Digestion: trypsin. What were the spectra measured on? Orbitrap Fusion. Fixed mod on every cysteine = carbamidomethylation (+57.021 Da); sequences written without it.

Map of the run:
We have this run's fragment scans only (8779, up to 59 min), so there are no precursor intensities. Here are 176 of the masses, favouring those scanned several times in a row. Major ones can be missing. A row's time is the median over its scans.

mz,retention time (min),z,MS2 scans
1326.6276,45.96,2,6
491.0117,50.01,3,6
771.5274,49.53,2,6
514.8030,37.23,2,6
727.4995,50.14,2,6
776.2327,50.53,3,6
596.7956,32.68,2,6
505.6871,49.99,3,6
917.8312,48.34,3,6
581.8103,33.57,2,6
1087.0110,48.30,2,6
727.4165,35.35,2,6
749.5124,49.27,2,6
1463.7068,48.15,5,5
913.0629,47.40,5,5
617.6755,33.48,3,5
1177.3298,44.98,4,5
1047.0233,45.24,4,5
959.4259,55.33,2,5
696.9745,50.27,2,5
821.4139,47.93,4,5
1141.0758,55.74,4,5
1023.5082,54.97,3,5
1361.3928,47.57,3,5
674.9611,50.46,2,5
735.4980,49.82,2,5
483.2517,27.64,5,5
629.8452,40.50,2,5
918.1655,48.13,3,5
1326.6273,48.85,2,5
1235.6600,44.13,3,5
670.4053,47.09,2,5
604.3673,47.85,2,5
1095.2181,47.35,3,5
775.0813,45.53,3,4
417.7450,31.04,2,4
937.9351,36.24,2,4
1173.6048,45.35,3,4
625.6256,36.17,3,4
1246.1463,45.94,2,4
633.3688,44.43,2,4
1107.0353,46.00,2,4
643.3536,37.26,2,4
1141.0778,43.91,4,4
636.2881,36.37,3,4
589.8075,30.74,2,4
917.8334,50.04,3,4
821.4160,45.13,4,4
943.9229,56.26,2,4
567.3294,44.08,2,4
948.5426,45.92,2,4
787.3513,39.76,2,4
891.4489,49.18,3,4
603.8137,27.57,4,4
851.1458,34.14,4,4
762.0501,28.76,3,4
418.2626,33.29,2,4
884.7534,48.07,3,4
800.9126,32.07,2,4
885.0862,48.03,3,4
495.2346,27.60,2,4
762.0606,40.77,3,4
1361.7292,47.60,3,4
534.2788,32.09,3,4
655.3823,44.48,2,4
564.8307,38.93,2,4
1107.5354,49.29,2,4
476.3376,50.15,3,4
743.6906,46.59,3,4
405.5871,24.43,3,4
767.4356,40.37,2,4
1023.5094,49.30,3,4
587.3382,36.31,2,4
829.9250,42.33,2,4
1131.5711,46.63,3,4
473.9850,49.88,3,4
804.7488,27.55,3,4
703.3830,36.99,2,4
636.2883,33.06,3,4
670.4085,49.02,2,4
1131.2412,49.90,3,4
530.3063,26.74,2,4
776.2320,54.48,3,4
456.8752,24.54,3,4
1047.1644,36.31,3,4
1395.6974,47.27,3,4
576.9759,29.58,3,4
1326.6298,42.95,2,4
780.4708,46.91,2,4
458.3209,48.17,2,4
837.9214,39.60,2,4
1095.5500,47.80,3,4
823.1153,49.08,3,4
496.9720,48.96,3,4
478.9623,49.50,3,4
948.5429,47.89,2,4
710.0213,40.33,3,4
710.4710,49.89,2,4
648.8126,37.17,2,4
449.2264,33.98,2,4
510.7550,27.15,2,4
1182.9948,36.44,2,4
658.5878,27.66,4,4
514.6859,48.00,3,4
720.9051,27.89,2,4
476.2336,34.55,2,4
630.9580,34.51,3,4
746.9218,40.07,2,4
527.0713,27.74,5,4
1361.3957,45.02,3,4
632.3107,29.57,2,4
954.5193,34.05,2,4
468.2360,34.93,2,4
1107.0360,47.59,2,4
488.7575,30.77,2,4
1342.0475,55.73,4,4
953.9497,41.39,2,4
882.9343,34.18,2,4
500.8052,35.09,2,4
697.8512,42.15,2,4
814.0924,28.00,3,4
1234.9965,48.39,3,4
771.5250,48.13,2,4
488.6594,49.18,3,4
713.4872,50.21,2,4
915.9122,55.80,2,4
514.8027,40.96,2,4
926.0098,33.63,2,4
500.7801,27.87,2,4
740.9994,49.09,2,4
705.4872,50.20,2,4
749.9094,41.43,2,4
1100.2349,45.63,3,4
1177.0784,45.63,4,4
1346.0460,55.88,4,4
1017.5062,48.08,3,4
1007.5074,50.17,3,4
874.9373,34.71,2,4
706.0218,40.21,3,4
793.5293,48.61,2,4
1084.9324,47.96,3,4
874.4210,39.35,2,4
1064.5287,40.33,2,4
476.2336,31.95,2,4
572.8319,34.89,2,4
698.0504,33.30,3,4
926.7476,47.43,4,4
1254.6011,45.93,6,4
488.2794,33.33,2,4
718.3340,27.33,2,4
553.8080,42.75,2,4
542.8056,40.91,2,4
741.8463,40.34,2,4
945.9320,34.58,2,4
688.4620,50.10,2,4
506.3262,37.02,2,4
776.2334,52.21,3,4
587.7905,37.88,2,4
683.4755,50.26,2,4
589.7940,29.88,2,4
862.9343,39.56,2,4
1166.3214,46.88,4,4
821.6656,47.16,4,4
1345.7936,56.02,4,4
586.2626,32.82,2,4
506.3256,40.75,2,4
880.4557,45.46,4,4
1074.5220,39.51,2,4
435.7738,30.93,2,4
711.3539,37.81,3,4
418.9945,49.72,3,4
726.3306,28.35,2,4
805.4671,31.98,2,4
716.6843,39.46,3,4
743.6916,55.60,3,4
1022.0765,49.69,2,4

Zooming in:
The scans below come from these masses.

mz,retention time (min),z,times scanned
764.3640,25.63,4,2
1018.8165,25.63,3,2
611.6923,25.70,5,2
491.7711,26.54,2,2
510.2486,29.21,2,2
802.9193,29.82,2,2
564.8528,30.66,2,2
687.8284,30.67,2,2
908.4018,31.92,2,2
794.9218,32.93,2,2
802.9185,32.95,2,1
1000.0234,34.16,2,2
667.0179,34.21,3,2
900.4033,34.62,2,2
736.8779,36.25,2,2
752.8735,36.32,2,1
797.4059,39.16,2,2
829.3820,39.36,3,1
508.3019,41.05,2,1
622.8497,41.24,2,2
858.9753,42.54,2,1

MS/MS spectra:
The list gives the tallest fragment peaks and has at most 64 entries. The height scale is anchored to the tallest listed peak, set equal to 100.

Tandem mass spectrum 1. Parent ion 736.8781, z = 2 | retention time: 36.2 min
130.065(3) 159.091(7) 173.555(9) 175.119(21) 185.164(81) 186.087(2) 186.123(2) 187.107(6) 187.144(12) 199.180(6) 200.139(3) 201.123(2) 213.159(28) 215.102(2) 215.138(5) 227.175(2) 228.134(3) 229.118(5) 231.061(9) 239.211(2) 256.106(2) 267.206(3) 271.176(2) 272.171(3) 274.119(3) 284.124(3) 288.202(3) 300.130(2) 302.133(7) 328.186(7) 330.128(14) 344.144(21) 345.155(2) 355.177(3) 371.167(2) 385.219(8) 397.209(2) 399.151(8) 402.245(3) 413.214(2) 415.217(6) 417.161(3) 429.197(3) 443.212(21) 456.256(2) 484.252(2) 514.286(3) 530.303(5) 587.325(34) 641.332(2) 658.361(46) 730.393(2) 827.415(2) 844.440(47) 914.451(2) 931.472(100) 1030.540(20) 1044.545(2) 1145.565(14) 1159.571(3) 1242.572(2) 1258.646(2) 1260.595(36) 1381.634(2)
Candidate: VIDDVSWAGQNIR - near certain
Assigned peaks: 931.472 y8, 185.164 a2, 844.440 y7, 658.361 y6, 1260.595 y11, 587.325 y5, 213.159 b2, 344.144 internal-IDD, 443.212 b4, 175.119 y1, 1030.540 y9, 330.128 internal-DDV, 1145.565 y10, 231.061 internal-DD, 385.219 y3-NH3, 328.186 b3, 159.091 imm. W, 302.133 internal-DVS, 187.107 internal-VS, 415.217 a4, 229.118 internal-ID, 530.303 y4, 200.139 internal-NI-CO, 274.119 internal-SW, 417.161 internal-DDVS, 402.245 y3, 284.124 internal-DVS-H2O, 228.134 internal-NI, 288.202 y2, 345.155 internal-SWA, 914.451 y8-NH3, 641.332 y6-NH3, 827.415 y7-NH3, 215.102 internal-DV, 271.176 y2-NH3, 413.214 internal-GQNI, 1242.572 y11-H2O, 300.130 internal-GQN, 201.123 internal-ID-CO, 186.087 internal-GQ, 371.167 internal-AGQN, 256.106 internal-SW-H2O

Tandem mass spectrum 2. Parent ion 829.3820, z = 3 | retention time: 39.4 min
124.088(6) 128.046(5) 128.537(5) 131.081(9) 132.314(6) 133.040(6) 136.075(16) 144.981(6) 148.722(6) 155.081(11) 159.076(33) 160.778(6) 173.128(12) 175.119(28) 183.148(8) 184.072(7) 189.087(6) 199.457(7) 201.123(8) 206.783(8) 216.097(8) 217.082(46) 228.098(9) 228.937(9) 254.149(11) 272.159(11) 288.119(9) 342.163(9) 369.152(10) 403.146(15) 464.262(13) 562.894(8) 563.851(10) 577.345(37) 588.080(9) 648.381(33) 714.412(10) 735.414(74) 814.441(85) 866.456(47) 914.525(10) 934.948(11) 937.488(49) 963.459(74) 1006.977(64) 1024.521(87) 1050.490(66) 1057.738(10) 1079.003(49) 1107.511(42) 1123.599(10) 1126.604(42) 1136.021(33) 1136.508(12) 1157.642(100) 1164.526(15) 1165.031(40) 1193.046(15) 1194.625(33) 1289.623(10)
Candidate: TGGGGGSSGGSGSRDDAVSAMSALFAAR - near certain
Assigned peaks: 1024.521 y10, 735.414 y7, 963.459 y20++, 1050.490 y22++, 1006.977 y21++, 1079.003 y23++, 937.488 y9, 866.456 y8, 1107.511 y24++, 1165.031 y26++ isotope, 577.345 y5, 648.381 y6, 159.076 b2, 1194.625 y12, 1136.021 y25++, 175.119 y1, 1193.046 y27++, 1164.526 y26++, 464.262 y4, 934.948 y19++, 272.159 internal-SAL, 254.149 internal-SAL-H2O, 1123.599 y11, 369.152 b6-H2O, 131.081 a2, 216.097 b3

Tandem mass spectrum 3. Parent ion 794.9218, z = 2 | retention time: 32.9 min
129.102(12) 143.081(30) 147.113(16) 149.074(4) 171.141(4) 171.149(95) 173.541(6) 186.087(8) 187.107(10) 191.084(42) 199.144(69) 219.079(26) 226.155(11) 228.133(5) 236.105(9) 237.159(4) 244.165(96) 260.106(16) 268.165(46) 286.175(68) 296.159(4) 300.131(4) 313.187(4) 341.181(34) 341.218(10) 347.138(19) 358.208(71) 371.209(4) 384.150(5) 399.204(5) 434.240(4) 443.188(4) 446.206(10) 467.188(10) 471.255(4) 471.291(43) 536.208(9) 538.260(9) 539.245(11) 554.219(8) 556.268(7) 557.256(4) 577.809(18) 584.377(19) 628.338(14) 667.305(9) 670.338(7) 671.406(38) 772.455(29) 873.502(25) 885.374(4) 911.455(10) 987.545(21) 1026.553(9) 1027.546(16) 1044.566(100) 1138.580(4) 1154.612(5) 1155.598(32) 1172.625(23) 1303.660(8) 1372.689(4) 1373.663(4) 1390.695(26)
Candidate: VVSMQGNTTSIINPK - near certain
Assigned peaks: 1044.566 y10, 244.165 y2, 171.149 a2, 358.208 y3, 199.144 b2, 286.175 b3, 268.165 b3-H2O, 471.291 y4, 191.084 internal-SM-CO, 671.406 y6, 341.181 y3-NH3, 1155.598 y11-NH3, 772.455 y7, 219.079 internal-SM, 1390.695 y13, 873.502 y8, 1172.625 y11, 987.545 y9, 347.138 internal-SMQ, 584.377 y5, 577.809 y11-H2O++, 1027.546 y10-NH3, 260.106 internal-MQ, 147.113 y1, 129.102 y1-H2O, 226.155 y2-H2O, 446.206 internal-VSMQ, 187.107 internal-VS, 341.218 internal-IIN, 1026.553 y10-H2O, 1303.660 y12, 186.087 internal-QG, 399.204 b4-H2O, 1154.612 y11-H2O, 228.133 internal-IN, 1372.689 y13-H2O, 300.131 internal-QGN, 1373.663 y13-NH3

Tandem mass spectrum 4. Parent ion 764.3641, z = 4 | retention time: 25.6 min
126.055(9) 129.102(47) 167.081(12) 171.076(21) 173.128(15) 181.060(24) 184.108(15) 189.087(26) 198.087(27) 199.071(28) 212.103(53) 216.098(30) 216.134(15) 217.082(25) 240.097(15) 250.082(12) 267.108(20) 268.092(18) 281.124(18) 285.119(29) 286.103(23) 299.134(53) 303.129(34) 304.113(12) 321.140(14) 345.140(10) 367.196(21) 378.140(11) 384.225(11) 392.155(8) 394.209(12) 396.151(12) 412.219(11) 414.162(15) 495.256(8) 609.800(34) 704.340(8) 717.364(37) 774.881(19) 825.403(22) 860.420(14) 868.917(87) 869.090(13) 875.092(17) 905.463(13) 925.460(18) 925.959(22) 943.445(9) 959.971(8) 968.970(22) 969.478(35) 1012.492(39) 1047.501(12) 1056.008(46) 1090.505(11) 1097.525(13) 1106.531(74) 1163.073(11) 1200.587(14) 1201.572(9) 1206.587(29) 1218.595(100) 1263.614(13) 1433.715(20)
Candidate: ESSQPNSLTSSSISTDSKPSESREEKEK - near certain
Assigned peaks: 1218.595 y10, 868.917 y15++, 1106.531 y20++, 299.134 internal-PNS, 212.103 internal-PN, 129.102 y1-H2O, 1056.008 y19++, 1012.492 y18++, 717.364 y12++, 969.478 y17++ isotope, 303.129 internal-SSQ, 609.800 y10++, 216.098 internal-SQ, 285.119 internal-SSQ-H2O, 1206.587 y22++, 199.071 b2-H2O, 198.087 internal-SQ-H2O, 189.087 a2, 217.082 b2, 286.103 b3-H2O, 825.403 y14++, 925.959 y16++ isotope, 968.970 y17++, 1433.715 y12, 774.881 y13++, 281.124 internal-PNS-H2O, 925.460 y16++, 875.092 y24+++, 414.162 b4-H2O, 184.108 internal-PN-CO, 216.134 internal-SK, 1200.587 y10-H2O, 905.463 y7, 1263.614 y23++, 1097.525 y20-H2O++, 304.113 b3, 1047.501 y19-NH3++, 1163.073 y21++, 412.219 internal-PNSL, 1201.572 y10-NH3, 704.340 y19+++, 959.971 y17-H2O++

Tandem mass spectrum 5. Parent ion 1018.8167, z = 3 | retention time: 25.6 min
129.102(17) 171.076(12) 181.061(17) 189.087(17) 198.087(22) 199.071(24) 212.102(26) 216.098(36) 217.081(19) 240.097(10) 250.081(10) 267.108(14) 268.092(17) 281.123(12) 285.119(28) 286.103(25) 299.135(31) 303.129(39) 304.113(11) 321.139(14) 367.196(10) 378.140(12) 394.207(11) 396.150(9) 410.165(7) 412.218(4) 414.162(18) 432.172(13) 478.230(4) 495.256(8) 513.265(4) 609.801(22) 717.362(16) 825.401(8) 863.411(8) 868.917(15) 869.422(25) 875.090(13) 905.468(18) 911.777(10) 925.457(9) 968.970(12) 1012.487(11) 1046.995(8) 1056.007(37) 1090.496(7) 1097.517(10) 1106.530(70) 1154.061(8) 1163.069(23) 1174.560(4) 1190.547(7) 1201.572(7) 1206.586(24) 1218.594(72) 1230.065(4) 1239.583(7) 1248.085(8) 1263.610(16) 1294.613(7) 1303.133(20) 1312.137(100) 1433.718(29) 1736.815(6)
Same neutral mass as scan 4, in a different charge state and at about the same time. Shared peaks include that scan's y16++, y17++, y18++, y19++, y20++, y21++, y22++ and y23++.
Candidate: ESSQPNSLTSSSISTDSKPSESREEKEK - near certain
Assigned peaks: 1312.137 y24++, 1218.594 y10, 1106.530 y20++, 303.129 internal-SSQ, 1056.007 y19++, 216.098 internal-SQ, 299.135 internal-PNS, 1433.718 y12, 285.119 internal-SSQ-H2O, 212.102 internal-PN, 869.422 y15++ isotope, 286.103 b3-H2O, 1206.586 y22++, 199.071 b2-H2O, 1163.069 y21++, 198.087 internal-SQ-H2O, 609.801 y10++, 1303.133 y24-H2O++, 217.081 b2, 414.162 b4-H2O, 905.468 y7, 189.087 a2, 129.102 y1-H2O, 717.362 y12++, 1263.610 y23++, 868.917 y15++, 432.172 b4, 968.970 y17++, 281.123 internal-PNS-H2O, 304.113 b3, 1012.487 y18++, 1097.517 y20-H2O++, 925.457 y16++, 1046.995 y19-H2O++, 1154.061 y21-H2O++, 825.401 y14++, 1201.572 y10-NH3, 1736.815 y15, 412.218 internal-PNSL, 513.265 internal-PNSLT

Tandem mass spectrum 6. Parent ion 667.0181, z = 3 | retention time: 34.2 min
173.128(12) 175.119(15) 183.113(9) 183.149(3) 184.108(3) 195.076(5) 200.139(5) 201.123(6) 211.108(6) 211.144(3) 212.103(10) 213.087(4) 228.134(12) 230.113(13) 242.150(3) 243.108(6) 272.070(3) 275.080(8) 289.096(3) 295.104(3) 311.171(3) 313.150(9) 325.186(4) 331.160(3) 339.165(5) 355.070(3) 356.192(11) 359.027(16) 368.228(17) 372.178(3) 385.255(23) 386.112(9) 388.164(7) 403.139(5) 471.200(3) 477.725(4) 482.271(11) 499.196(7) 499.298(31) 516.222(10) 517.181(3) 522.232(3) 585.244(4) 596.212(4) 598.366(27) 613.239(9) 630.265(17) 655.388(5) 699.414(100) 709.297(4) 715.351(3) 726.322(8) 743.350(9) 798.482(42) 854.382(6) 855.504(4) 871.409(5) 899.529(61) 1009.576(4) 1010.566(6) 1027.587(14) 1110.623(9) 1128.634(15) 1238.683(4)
Candidate: LNQCNLQTQTVTVNPIR - near certain
Assigned peaks: 699.414 y6, 899.529 y8, 798.482 y7, 499.298 y4, 598.366 y5, 385.255 y3, 368.228 y3-NH3, 630.265 b5, 175.119 y1, 1128.634 y10, 1027.587 y9, 230.113 internal-QT, 228.134 b2, 173.128 internal-TV-CO, 482.271 y4-NH3, 356.192 b3, 516.222 b4, 212.103 internal-NP, 313.150 internal-TQT-H2O, 743.350 b6, 1110.623 y10-H2O, 613.239 b5-NH3, 183.113 internal-TV-H2O, 726.322 b6-NH3, 275.080 internal-CN, 499.196 b4-NH3, 388.164 internal-CNL, 1010.566 y9-NH3, 201.123 internal-TV, 243.108 internal-NQ, 211.108 b2-NH3, 854.382 b7-NH3, 339.165 b3-NH3, 200.139 a2, 403.139 internal-NQC, 871.409 b7, 1009.576 y9-H2O, 325.186 internal-NPI, 1238.683 y11-H2O, 184.108 internal-NP-CO, 331.160 internal-TQT, 311.171 internal-VNP, 183.149 internal-PI-CO, 242.150 internal-LQ, 715.351 a6, 211.144 internal-PI, 517.181 internal-NQCN, 289.096 internal-QC

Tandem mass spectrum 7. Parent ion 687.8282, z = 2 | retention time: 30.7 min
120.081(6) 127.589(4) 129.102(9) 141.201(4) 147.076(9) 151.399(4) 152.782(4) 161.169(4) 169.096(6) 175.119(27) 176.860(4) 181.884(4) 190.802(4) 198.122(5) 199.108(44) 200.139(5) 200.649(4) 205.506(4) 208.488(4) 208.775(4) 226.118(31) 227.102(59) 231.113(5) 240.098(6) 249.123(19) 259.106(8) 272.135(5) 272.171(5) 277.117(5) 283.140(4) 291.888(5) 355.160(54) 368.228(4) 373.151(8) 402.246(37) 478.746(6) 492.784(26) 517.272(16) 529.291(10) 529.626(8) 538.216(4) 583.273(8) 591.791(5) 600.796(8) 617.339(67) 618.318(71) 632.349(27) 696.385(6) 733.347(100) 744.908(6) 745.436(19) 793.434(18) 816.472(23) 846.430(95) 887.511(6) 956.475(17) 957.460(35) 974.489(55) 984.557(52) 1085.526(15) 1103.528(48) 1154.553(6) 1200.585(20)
Candidate: SSPEQLDTDLNR - near certain
Assigned peaks: 733.347 y6, 846.430 y7, 618.318 y5, 227.102 internal-PE, 974.489 y8, 355.160 internal-PEQ, 1103.528 y9, 199.108 internal-PE-CO, 402.246 y3, 957.460 y8-NH3, 175.119 y1, 1200.585 y10, 956.475 y8-H2O, 517.272 y4, 1085.526 y9-H2O, 147.076 a2, 600.796 y10++, 583.273 internal-PEQLD, 478.746 y8-H2O++, 591.791 y10-H2O++, 272.135 y2-NH3
Probable second peptide in the scan: EFNPAAKPFTPR, charge 2, m/z 687.86; its peaks: 272.171 y2, 277.117 b2, 617.339 y5, 745.436 y6, 816.472 y7, 887.511 y8, 984.557 y9

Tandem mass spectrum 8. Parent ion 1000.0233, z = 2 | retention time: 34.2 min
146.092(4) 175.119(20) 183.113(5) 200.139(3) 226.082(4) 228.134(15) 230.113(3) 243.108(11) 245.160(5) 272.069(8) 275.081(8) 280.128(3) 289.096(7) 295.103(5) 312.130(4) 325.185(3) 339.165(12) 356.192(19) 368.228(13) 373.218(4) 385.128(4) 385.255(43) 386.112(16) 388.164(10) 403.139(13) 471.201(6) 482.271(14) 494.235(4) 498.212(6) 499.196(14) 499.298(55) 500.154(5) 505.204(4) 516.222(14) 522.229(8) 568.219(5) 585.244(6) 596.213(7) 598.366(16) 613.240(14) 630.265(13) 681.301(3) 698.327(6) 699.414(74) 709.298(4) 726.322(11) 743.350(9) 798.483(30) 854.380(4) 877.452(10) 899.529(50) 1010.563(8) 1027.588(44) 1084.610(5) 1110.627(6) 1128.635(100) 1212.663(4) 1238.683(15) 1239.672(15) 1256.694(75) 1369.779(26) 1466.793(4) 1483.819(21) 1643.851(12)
The same neutral mass as scan 6, at another charge and at about the same time. Recurring here: scan 6's y3, y4, y5, y6, y7, y8, y9 and y10.
Candidate: LNQCNLQTQTVTVNPIR - near certain
Assigned peaks: 1128.635 y10, 1256.694 y11, 699.414 y6, 499.298 y4, 899.529 y8, 1027.588 y9, 385.255 y3, 798.483 y7, 1369.779 y12, 1483.819 y13, 175.119 y1, 356.192 b3, 598.366 y5, 1239.672 y11-NH3, 1238.683 y11-H2O, 228.134 b2, 482.271 y4-NH3, 613.240 b5-NH3, 516.222 b4, 499.196 b4-NH3, 368.228 y3-NH3, 630.265 b5, 403.139 internal-NQC, 1643.851 y14, 339.165 b3-NH3, 243.108 internal-NQ, 726.322 b6-NH3, 388.164 internal-CNL, 877.452 y15-H2O++, 743.350 b6, 275.081 internal-CN, 1010.563 y9-NH3, 289.096 internal-QC, 1110.627 y10-H2O, 498.212 b4-H2O, 1466.793 y13-NH3, 854.380 b7-NH3, 230.113 internal-QT, 200.139 a2, 325.185 internal-NPI

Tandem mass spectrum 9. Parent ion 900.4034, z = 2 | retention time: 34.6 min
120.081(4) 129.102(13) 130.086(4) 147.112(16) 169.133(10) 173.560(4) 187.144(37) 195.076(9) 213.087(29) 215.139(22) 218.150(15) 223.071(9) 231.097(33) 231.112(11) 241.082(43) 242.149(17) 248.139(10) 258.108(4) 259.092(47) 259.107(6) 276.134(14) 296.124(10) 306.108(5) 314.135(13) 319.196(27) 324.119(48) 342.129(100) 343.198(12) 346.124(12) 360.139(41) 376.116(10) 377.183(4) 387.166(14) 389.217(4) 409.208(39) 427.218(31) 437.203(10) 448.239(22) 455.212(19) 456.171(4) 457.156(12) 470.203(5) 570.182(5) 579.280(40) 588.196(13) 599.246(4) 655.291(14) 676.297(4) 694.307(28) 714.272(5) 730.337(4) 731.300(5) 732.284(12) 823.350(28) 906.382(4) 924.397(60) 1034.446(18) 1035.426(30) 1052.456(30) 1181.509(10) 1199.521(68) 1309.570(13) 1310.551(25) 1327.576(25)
Candidate: EETIQFQTEDMETAK - near certain
Assigned peaks: 342.129 b3-H2O, 1199.521 y10, 924.397 y8, 259.092 b2, 241.082 b2-H2O, 360.139 b3, 579.280 y5, 187.144 internal-TI-CO, 231.097 a2, 1052.456 y9, 1035.426 y9-NH3, 694.307 y6, 823.350 y7, 319.196 y3, 1310.551 y11-NH3, 1327.576 y11, 215.139 internal-TI, 448.239 y4, 455.212 b4-H2O, 1034.446 y9-H2O, 242.149 internal-IQ, 147.112 y1, 218.150 y2, 276.134 internal-QF, 655.291 y11-H2O++, 1309.570 y11-H2O, 129.102 y1-H2O, 346.124 internal-TED, 343.198 internal-TIQ, 1181.509 y10-H2O, 248.139 internal-QF-CO, 376.116 internal-EDM, 120.081 imm. F, 389.217 internal-IQF, 906.382 y8-H2O, 130.086 y1-NH3, 377.183 internal-FQT, 676.297 y6-H2O, 730.337 b6-H2O

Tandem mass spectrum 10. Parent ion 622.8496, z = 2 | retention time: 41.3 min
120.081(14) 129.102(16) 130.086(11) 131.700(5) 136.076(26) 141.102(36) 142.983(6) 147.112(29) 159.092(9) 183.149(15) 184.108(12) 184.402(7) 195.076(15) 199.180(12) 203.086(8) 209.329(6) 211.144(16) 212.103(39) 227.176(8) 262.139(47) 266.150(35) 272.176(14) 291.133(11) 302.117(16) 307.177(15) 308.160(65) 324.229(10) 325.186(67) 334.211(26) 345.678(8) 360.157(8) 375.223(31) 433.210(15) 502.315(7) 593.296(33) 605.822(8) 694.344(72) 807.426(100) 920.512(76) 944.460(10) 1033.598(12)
Candidate: NPLIITSMLDK - near certain
Assigned peaks: 807.426 y7, 920.512 y8, 694.344 y6, 325.186 b3, 308.160 b3-NH3, 262.139 y2, 212.103 b2, 593.296 y5, 375.223 y3, 147.112 y1, 129.102 y1-H2O, 211.144 internal-PL, 195.076 b2-NH3, 433.210 internal-ITSM, 307.177 b3-H2O, 183.149 internal-PL-CO, 184.108 a2, 1033.598 y9, 199.180 internal-LI-CO, 130.086 y1-NH3, 324.229 internal-PLI, 227.176 internal-LI, 360.157 internal-MLD

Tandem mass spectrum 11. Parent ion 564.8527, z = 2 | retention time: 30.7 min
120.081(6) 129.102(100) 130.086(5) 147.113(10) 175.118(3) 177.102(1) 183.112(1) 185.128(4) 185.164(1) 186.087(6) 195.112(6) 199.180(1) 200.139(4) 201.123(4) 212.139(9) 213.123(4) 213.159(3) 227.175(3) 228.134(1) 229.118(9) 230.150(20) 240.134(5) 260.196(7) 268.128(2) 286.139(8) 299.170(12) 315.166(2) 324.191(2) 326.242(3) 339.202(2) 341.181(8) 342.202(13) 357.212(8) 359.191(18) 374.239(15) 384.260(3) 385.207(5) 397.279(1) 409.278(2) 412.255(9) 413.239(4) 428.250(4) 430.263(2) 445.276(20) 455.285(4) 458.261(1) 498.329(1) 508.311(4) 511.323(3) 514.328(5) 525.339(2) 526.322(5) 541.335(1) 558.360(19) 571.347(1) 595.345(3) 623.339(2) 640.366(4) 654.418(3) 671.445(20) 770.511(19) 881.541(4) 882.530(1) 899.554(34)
Candidate: TKEVLLANIK - near certain
Assigned peaks: 129.102 y1-H2O, 899.554 y8, 445.276 y4, 671.445 y6, 230.150 b2, 770.511 y7, 558.360 y5, 359.191 b3, 374.239 y3, 342.202 internal-EVL, 299.170 internal-LAN, 147.113 y1, 412.255 internal-LLAN, 212.139 b2-H2O, 229.118 internal-EV, 341.181 b3-H2O, 357.212 y3-NH3, 260.196 y2, 186.087 internal-AN, 130.086 y1-NH3, 514.328 y9++, 185.128 internal-LA, 200.139 internal-NI-CO, 455.285 internal-EVLL, 881.541 y8-H2O, 428.250 y4-NH3, 213.123 b2-NH3, 201.123 internal-EV-CO, 213.159 internal-VL, 227.175 internal-LL, 326.242 internal-VLL, 654.418 y6-NH3, 324.191 internal-EVL-H2O, 430.263 a4, 228.134 internal-NI, 571.347 b5, 541.335 y5-NH3, 185.164 internal-VL-CO, 882.530 y8-NH3, 397.279 internal-VLLA, 458.261 b4, 199.180 internal-LL-CO

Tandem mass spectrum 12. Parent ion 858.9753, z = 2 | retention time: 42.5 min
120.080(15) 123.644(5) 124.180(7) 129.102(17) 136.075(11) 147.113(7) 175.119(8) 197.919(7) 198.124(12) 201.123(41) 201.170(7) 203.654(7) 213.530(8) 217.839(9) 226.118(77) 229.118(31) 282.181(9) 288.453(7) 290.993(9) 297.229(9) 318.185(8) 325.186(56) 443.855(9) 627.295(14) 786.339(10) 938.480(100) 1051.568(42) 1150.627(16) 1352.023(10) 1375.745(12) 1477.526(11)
Candidate: DLLPQVLPTIYSETK - near certain
Assigned peaks: 938.480 y8, 226.118 internal-PQ, 325.186 internal-PQV, 1051.568 y9, 201.123 a2, 229.118 b2, 129.102 y1-H2O, 1150.627 y10, 627.295 y5, 1375.745 y12, 198.124 internal-PQ-CO, 136.075 imm. Y, 147.113 y1

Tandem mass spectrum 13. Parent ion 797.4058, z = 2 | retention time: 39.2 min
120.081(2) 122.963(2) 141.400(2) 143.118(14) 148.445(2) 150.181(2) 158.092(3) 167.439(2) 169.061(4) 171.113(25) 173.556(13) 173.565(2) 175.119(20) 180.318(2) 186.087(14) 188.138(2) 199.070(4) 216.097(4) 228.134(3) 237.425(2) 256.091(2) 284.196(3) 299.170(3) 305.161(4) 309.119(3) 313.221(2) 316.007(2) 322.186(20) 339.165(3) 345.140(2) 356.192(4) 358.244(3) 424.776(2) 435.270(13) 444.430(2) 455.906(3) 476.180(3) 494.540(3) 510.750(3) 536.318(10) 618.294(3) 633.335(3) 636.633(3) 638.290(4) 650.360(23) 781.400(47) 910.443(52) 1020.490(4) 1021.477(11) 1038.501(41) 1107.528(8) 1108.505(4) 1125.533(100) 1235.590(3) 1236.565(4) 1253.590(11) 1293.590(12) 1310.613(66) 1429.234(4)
Candidate: LGIGQSQEMNTLFR - near certain
Assigned peaks: 1125.533 y9, 1310.613 y11, 910.443 y7, 781.400 y6, 1038.501 y8, 171.113 b2, 650.360 y5, 175.119 y1, 322.186 y2, 143.118 a2, 186.087 internal-GQ, 435.270 y3, 1293.590 y11-NH3, 1253.590 y10, 1021.477 y8-NH3, 536.318 y4, 1107.528 y9-H2O, 216.097 internal-QS, 305.161 y2-NH3, 1020.490 y8-H2O, 1108.505 y9-NH3, 356.192 internal-GIGQ, 1236.565 y10-NH3, 1235.590 y10-H2O, 228.134 internal-GIG, 284.196 b3, 618.294 y10-H2O++, 633.335 y5-NH3, 158.092 y1-NH3, 510.750 y8-H2O++, 476.180 internal-SQEM, 299.170 internal-IGQ, 345.140 internal-SQE, 120.081 imm. F

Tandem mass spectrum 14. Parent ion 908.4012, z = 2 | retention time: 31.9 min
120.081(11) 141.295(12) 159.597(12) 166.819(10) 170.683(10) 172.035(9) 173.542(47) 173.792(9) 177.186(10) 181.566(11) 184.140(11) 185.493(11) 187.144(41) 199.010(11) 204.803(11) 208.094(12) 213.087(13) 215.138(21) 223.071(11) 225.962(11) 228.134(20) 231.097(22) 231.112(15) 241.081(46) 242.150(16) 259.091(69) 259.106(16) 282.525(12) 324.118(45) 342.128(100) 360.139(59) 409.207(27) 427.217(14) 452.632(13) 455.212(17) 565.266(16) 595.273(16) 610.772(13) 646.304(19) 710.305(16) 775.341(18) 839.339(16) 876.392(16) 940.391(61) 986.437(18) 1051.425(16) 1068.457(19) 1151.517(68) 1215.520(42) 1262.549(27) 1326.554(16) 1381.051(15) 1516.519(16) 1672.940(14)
Relative to scan 9, the neutral mass is about 16.00 Da heavier. Recurring here: scan 9's b2 and b3. Shifted by that mass: that scan's y5 to 595.273, y6 to 710.305, y7 to 839.339, y8 to 940.391, y9 to 1068.457.
Candidate: EETIQFQTEDM(+15.99)ETAK - near certain
Assigned peaks: 342.128 b3-H2O, 259.091 b2, 1151.517 y10-CH4SO, 940.391 y8, 360.139 b3, 241.081 b2-H2O, 1215.520 y10, 187.144 internal-TI-CO, 231.097 a2, 215.138 internal-TI, 1068.457 y9, 646.304 y6-CH4SO, 775.341 y7-CH4SO, 455.212 b4-H2O, 1326.554 y11-NH3, 1051.425 y9-NH3, 710.305 y6, 839.339 y7, 242.150 internal-IQ, 595.273 y5, 876.392 y8-CH4SO, 120.081 imm. F

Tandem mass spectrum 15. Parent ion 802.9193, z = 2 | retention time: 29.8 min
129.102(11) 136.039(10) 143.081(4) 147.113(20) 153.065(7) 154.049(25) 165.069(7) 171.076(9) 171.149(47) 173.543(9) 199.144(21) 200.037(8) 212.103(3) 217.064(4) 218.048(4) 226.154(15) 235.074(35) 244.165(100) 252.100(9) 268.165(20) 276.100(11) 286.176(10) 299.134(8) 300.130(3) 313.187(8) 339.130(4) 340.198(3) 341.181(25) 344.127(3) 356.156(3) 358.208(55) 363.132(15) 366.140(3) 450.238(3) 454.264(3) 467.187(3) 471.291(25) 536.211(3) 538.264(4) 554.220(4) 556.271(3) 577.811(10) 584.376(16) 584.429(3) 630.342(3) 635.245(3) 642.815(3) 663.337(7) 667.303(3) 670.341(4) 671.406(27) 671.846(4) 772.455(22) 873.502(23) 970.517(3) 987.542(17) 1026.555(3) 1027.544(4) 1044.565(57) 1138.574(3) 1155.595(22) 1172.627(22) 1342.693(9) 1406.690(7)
Compared with scan 3, the neutral mass is about 16.00 Da heavier. The peaks in common include that scan's y4, y5, y6, y7, y8, y9, y10 and y11. Shifted by that mass: scan 3's y13 to 1406.690.
Candidate: VVSM(+15.99)QGNTTSIINPK - near certain
Assigned peaks: 244.165 y2, 1044.565 y10, 358.208 y3, 171.149 a2, 235.074 internal-SM(+15.99), 671.406 y6, 471.291 y4, 341.181 y3-NH3, 873.502 y8, 1172.627 y11, 772.455 y7, 1155.595 y11-NH3, 199.144 b2, 268.165 b3-H2O, 147.113 y1, 987.542 y9, 584.376 y5, 363.132 internal-SM(+15.99)Q, 226.154 y2-H2O, 276.100 internal-M(+15.99)Q, 129.102 y1-H2O, 577.811 y11-H2O++, 286.176 b3, 1342.693 y13-CH4SO, 1406.690 y13, 1027.544 y10-NH3, 217.064 internal-SM(+15.99)-H2O, 970.517 y9-NH3, 300.130 internal-QGN, 340.198 y3-H2O, 454.264 y4-NH3, 212.103 internal-NP, 1026.555 y10-H2O

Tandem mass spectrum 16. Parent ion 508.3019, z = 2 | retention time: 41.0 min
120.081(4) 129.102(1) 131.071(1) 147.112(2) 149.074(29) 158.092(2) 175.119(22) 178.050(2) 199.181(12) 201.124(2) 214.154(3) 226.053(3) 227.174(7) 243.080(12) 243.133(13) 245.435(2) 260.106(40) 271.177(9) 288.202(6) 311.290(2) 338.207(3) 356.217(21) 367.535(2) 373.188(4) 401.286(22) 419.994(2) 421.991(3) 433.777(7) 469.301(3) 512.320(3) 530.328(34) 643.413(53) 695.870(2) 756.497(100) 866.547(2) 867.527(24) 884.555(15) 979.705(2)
Candidate: MQLLEIIR - near certain
Assigned peaks: 756.497 y6, 643.413 y5, 260.106 b2, 530.328 y4, 867.527 y7-NH3, 401.286 y3, 175.119 y1, 356.217 internal-LLE, 884.555 y7, 243.133 internal-LE, 243.080 b2-NH3, 199.181 internal-LL-CO, 271.177 y2-NH3, 227.174 internal-LL, 433.777 y7-H2O++, 288.202 y2, 373.188 b3, 512.320 y4-H2O, 338.207 internal-LLE-H2O, 469.301 internal-LLEI, 866.547 y7-H2O, 158.092 y1-NH3

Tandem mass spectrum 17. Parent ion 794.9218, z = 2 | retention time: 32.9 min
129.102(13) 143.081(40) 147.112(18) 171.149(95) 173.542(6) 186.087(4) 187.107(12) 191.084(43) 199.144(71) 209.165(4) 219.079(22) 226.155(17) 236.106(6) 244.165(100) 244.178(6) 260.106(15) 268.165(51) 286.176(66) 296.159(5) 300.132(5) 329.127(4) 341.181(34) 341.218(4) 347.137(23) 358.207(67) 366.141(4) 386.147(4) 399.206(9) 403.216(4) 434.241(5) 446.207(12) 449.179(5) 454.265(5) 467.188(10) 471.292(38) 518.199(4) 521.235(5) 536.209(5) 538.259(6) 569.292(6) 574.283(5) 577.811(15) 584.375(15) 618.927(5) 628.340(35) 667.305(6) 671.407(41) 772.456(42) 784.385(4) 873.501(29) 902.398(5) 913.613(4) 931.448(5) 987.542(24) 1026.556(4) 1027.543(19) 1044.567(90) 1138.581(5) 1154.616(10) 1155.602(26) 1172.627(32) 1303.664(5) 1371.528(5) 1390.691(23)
The same precursor as scan 3 and at about the same time. The peaks in common include that scan's y6, y7, y8, y9, y10, y11, y12 and y13.
Candidate: VVSMQGNTTSIINPK - near certain
Assigned peaks: 244.165 y2, 171.149 a2, 1044.567 y10, 199.144 b2, 358.207 y3, 286.176 b3, 268.165 b3-H2O, 191.084 internal-SM-CO, 772.456 y7, 671.407 y6, 471.292 y4, 341.181 y3-NH3, 1172.627 y11, 873.501 y8, 1155.602 y11-NH3, 987.542 y9, 347.137 internal-SMQ, 1390.691 y13, 219.079 internal-SM, 1027.543 y10-NH3, 147.112 y1, 226.155 y2-H2O, 260.106 internal-MQ, 577.811 y11-H2O++, 584.375 y5, 129.102 y1-H2O, 446.207 internal-VSMQ, 187.107 internal-VS, 1154.616 y11-H2O, 399.206 b4-H2O, 454.265 y4-NH3, 1303.664 y12, 300.132 internal-QGN, 1026.556 y10-H2O, 341.218 internal-IIN, 329.127 internal-SMQ-H2O, 403.216 internal-TTSI, 186.087 internal-QG

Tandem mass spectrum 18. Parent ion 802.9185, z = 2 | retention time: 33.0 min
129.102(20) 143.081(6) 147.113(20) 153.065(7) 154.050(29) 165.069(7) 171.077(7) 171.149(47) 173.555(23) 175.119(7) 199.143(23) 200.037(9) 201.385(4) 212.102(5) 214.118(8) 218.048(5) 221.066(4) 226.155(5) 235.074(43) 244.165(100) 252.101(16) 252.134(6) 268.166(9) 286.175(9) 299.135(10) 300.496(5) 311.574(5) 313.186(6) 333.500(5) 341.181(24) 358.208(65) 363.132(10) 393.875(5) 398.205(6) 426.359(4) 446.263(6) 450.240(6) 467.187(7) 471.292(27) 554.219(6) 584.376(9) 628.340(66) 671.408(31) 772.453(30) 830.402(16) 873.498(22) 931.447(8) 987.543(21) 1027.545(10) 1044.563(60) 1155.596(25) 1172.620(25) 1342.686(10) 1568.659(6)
Same precursor as scan 15, but 3 min later. Shared peaks include scan 15's y4, y5, y6, y7, y8, y9, y10 and y11.
Candidate: VVSM(+15.99)QGNTTSIINPK - near certain
Assigned peaks: 244.165 y2, 358.208 y3, 1044.563 y10, 171.149 a2, 235.074 internal-SM(+15.99), 671.408 y6, 772.453 y7, 471.292 y4, 1172.620 y11, 1155.596 y11-NH3, 341.181 y3-NH3, 199.143 b2, 873.498 y8, 987.543 y9, 147.113 y1, 129.102 y1-H2O, 363.132 internal-SM(+15.99)Q, 1027.545 y10-NH3, 1342.686 y13-CH4SO, 584.376 y5, 268.166 b3-H2O, 286.175 b3, 226.155 y2-H2O, 212.102 internal-NP

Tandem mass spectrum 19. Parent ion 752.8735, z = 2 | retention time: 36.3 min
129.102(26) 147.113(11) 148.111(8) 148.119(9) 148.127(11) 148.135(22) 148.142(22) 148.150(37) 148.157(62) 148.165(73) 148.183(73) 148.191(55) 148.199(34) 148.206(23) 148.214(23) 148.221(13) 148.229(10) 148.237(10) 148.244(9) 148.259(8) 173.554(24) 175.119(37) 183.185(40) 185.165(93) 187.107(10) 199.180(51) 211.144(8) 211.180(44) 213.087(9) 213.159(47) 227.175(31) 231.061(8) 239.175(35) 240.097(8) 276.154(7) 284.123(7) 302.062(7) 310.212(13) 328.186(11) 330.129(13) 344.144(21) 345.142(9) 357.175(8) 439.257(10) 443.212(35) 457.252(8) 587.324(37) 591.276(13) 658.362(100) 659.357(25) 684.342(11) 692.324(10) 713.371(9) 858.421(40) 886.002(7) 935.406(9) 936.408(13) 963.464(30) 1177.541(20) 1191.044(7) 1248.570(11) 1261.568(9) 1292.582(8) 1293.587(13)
Compared with scan 1, this peptide measures about 31.99 Da heavier. The peaks in common include scan 1's b2, b3, b4, y1, y5 and y6. Shifted by that mass: scan 1's y8 to 963.464, y11 to 1292.582.
Candidate: VIDDVSW(+31.99)AGQNIR - very likely
Assigned peaks: 658.362 y6, 185.165 a2, 213.159 b2, 587.324 y5, 175.119 y1, 443.212 b4, 963.464 y8, 344.144 internal-IDD, 330.129 internal-DDV, 328.186 b3, 1292.582 y11

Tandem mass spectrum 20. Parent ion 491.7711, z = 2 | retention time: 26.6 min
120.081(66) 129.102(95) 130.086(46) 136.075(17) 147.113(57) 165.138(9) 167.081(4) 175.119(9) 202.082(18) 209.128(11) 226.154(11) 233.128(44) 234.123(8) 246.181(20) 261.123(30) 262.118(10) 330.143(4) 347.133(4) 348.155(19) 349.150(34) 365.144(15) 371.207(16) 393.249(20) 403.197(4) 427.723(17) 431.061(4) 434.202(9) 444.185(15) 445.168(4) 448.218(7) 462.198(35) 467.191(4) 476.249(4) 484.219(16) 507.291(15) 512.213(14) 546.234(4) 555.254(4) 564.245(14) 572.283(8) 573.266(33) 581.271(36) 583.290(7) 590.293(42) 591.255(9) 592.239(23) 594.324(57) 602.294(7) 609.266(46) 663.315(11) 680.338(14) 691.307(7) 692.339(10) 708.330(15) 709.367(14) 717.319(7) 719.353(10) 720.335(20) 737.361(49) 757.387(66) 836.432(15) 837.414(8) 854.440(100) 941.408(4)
Candidate: KPYSNFVK - near certain
Assigned peaks: 854.440 y7, 129.102 y1-H2O, 757.387 y6, 120.081 imm. F, 147.113 y1, 594.324 y5, 737.361 b6, 130.086 y1-NH3, 609.266 internal-PYSNF, 233.128 internal-PY-CO, 590.293 b5, 462.198 internal-PYSN, 349.150 internal-SNF, 573.266 b5-NH3, 261.123 internal-PY, 393.249 y3, 720.335 b6-NH3, 246.181 y2, 348.155 internal-PYS, 202.082 internal-SN, 427.723 y7++, 136.075 imm. Y, 371.207 b3-H2O, 365.144 internal-YSN, 708.330 internal-PYSNFV, 507.291 y4, 836.432 b7, 709.367 a6, 512.213 internal-YSNF, 226.154 b2, 209.128 b2-NH3, 262.118 internal-NF, 719.353 b6-H2O, 837.414 y7-NH3, 234.123 internal-NF-CO, 572.283 b5-H2O, 448.218 internal-SNFV, 347.133 internal-YSN-H2O, 476.249 b4, 330.143 internal-PYS-H2O

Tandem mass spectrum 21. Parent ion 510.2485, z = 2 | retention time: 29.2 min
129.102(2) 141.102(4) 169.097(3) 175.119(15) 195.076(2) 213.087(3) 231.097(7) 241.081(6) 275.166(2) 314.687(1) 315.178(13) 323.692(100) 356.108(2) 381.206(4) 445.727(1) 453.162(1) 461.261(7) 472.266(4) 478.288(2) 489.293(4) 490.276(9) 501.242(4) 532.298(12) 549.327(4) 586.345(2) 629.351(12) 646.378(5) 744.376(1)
Candidate: unknown

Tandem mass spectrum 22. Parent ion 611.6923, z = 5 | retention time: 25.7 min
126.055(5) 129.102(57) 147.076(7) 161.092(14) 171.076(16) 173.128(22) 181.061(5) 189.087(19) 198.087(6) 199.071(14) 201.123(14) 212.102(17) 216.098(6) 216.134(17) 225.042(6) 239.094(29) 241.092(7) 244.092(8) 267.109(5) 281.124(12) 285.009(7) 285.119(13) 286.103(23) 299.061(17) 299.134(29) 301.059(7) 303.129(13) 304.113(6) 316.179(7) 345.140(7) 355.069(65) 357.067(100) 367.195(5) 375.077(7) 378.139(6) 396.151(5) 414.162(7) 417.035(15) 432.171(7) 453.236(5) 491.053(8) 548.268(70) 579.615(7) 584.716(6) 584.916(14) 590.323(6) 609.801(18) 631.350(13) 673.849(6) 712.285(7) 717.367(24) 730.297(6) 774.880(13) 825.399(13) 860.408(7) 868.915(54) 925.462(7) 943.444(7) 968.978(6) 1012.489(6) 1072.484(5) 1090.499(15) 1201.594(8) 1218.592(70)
Same neutral mass as scan 4, in a different charge state and at about the same time. Recurring here: scan 4's y10++, y12++, y13++, y14++, y15++, y16++, y17++ and y18++.
Candidate: ESSQPNSLTSSSISTDSKPSESREEKEK - very likely
Assigned peaks: 1218.592 y10, 129.102 y1-H2O, 868.915 y15++, 299.134 internal-PNS, 717.367 y12++, 286.103 b3-H2O, 189.087 a2, 609.801 y10++, 199.071 b2-H2O, 825.399 y14++, 303.129 internal-SSQ, 285.119 internal-SSQ-H2O, 774.880 y13++, 281.124 internal-PNS-H2O, 579.615 y15+++, 860.408 y15-NH3++, 414.162 b4-H2O, 432.171 b4, 925.462 y16++, 712.285 b7-H2O, 968.978 y17++, 1012.489 y18++, 673.849 y11++, 304.113 b3, 730.297 b7, 453.236 y7++

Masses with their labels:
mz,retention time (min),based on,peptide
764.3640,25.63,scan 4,ESSQPNSLTSSSISTDSKPSESREEKEK
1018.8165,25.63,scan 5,ESSQPNSLTSSSISTDSKPSESREEKEK
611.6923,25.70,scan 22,ESSQPNSLTSSSISTDSKPSESREEKEK
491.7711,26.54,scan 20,KPYSNFVK
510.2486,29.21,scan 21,no label
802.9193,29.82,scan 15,VVSM(+15.99)QGNTTSIINPK
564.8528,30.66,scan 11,TKEVLLANIK
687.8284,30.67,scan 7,SSPEQLDTDLNR
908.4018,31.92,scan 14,EETIQFQTEDM(+15.99)ETAK
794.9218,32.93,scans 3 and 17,VVSMQGNTTSIINPK
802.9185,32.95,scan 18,VVSM(+15.99)QGNTTSIINPK
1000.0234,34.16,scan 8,LNQCNLQTQTVTVNPIR
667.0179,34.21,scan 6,LNQCNLQTQTVTVNPIR
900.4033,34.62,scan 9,EETIQFQTEDMETAK
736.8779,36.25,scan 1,VIDDVSWAGQNIR
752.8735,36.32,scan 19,VIDDVSW(+31.99)AGQNIR
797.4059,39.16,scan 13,LGIGQSQEMNTLFR
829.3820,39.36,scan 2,TGGGGGSSGGSGSRDDAVSAMSALFAAR
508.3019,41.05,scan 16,MQLLEIIR
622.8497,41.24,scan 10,NPLIITSMLDK
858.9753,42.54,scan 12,DLLPQVLPTIYSETK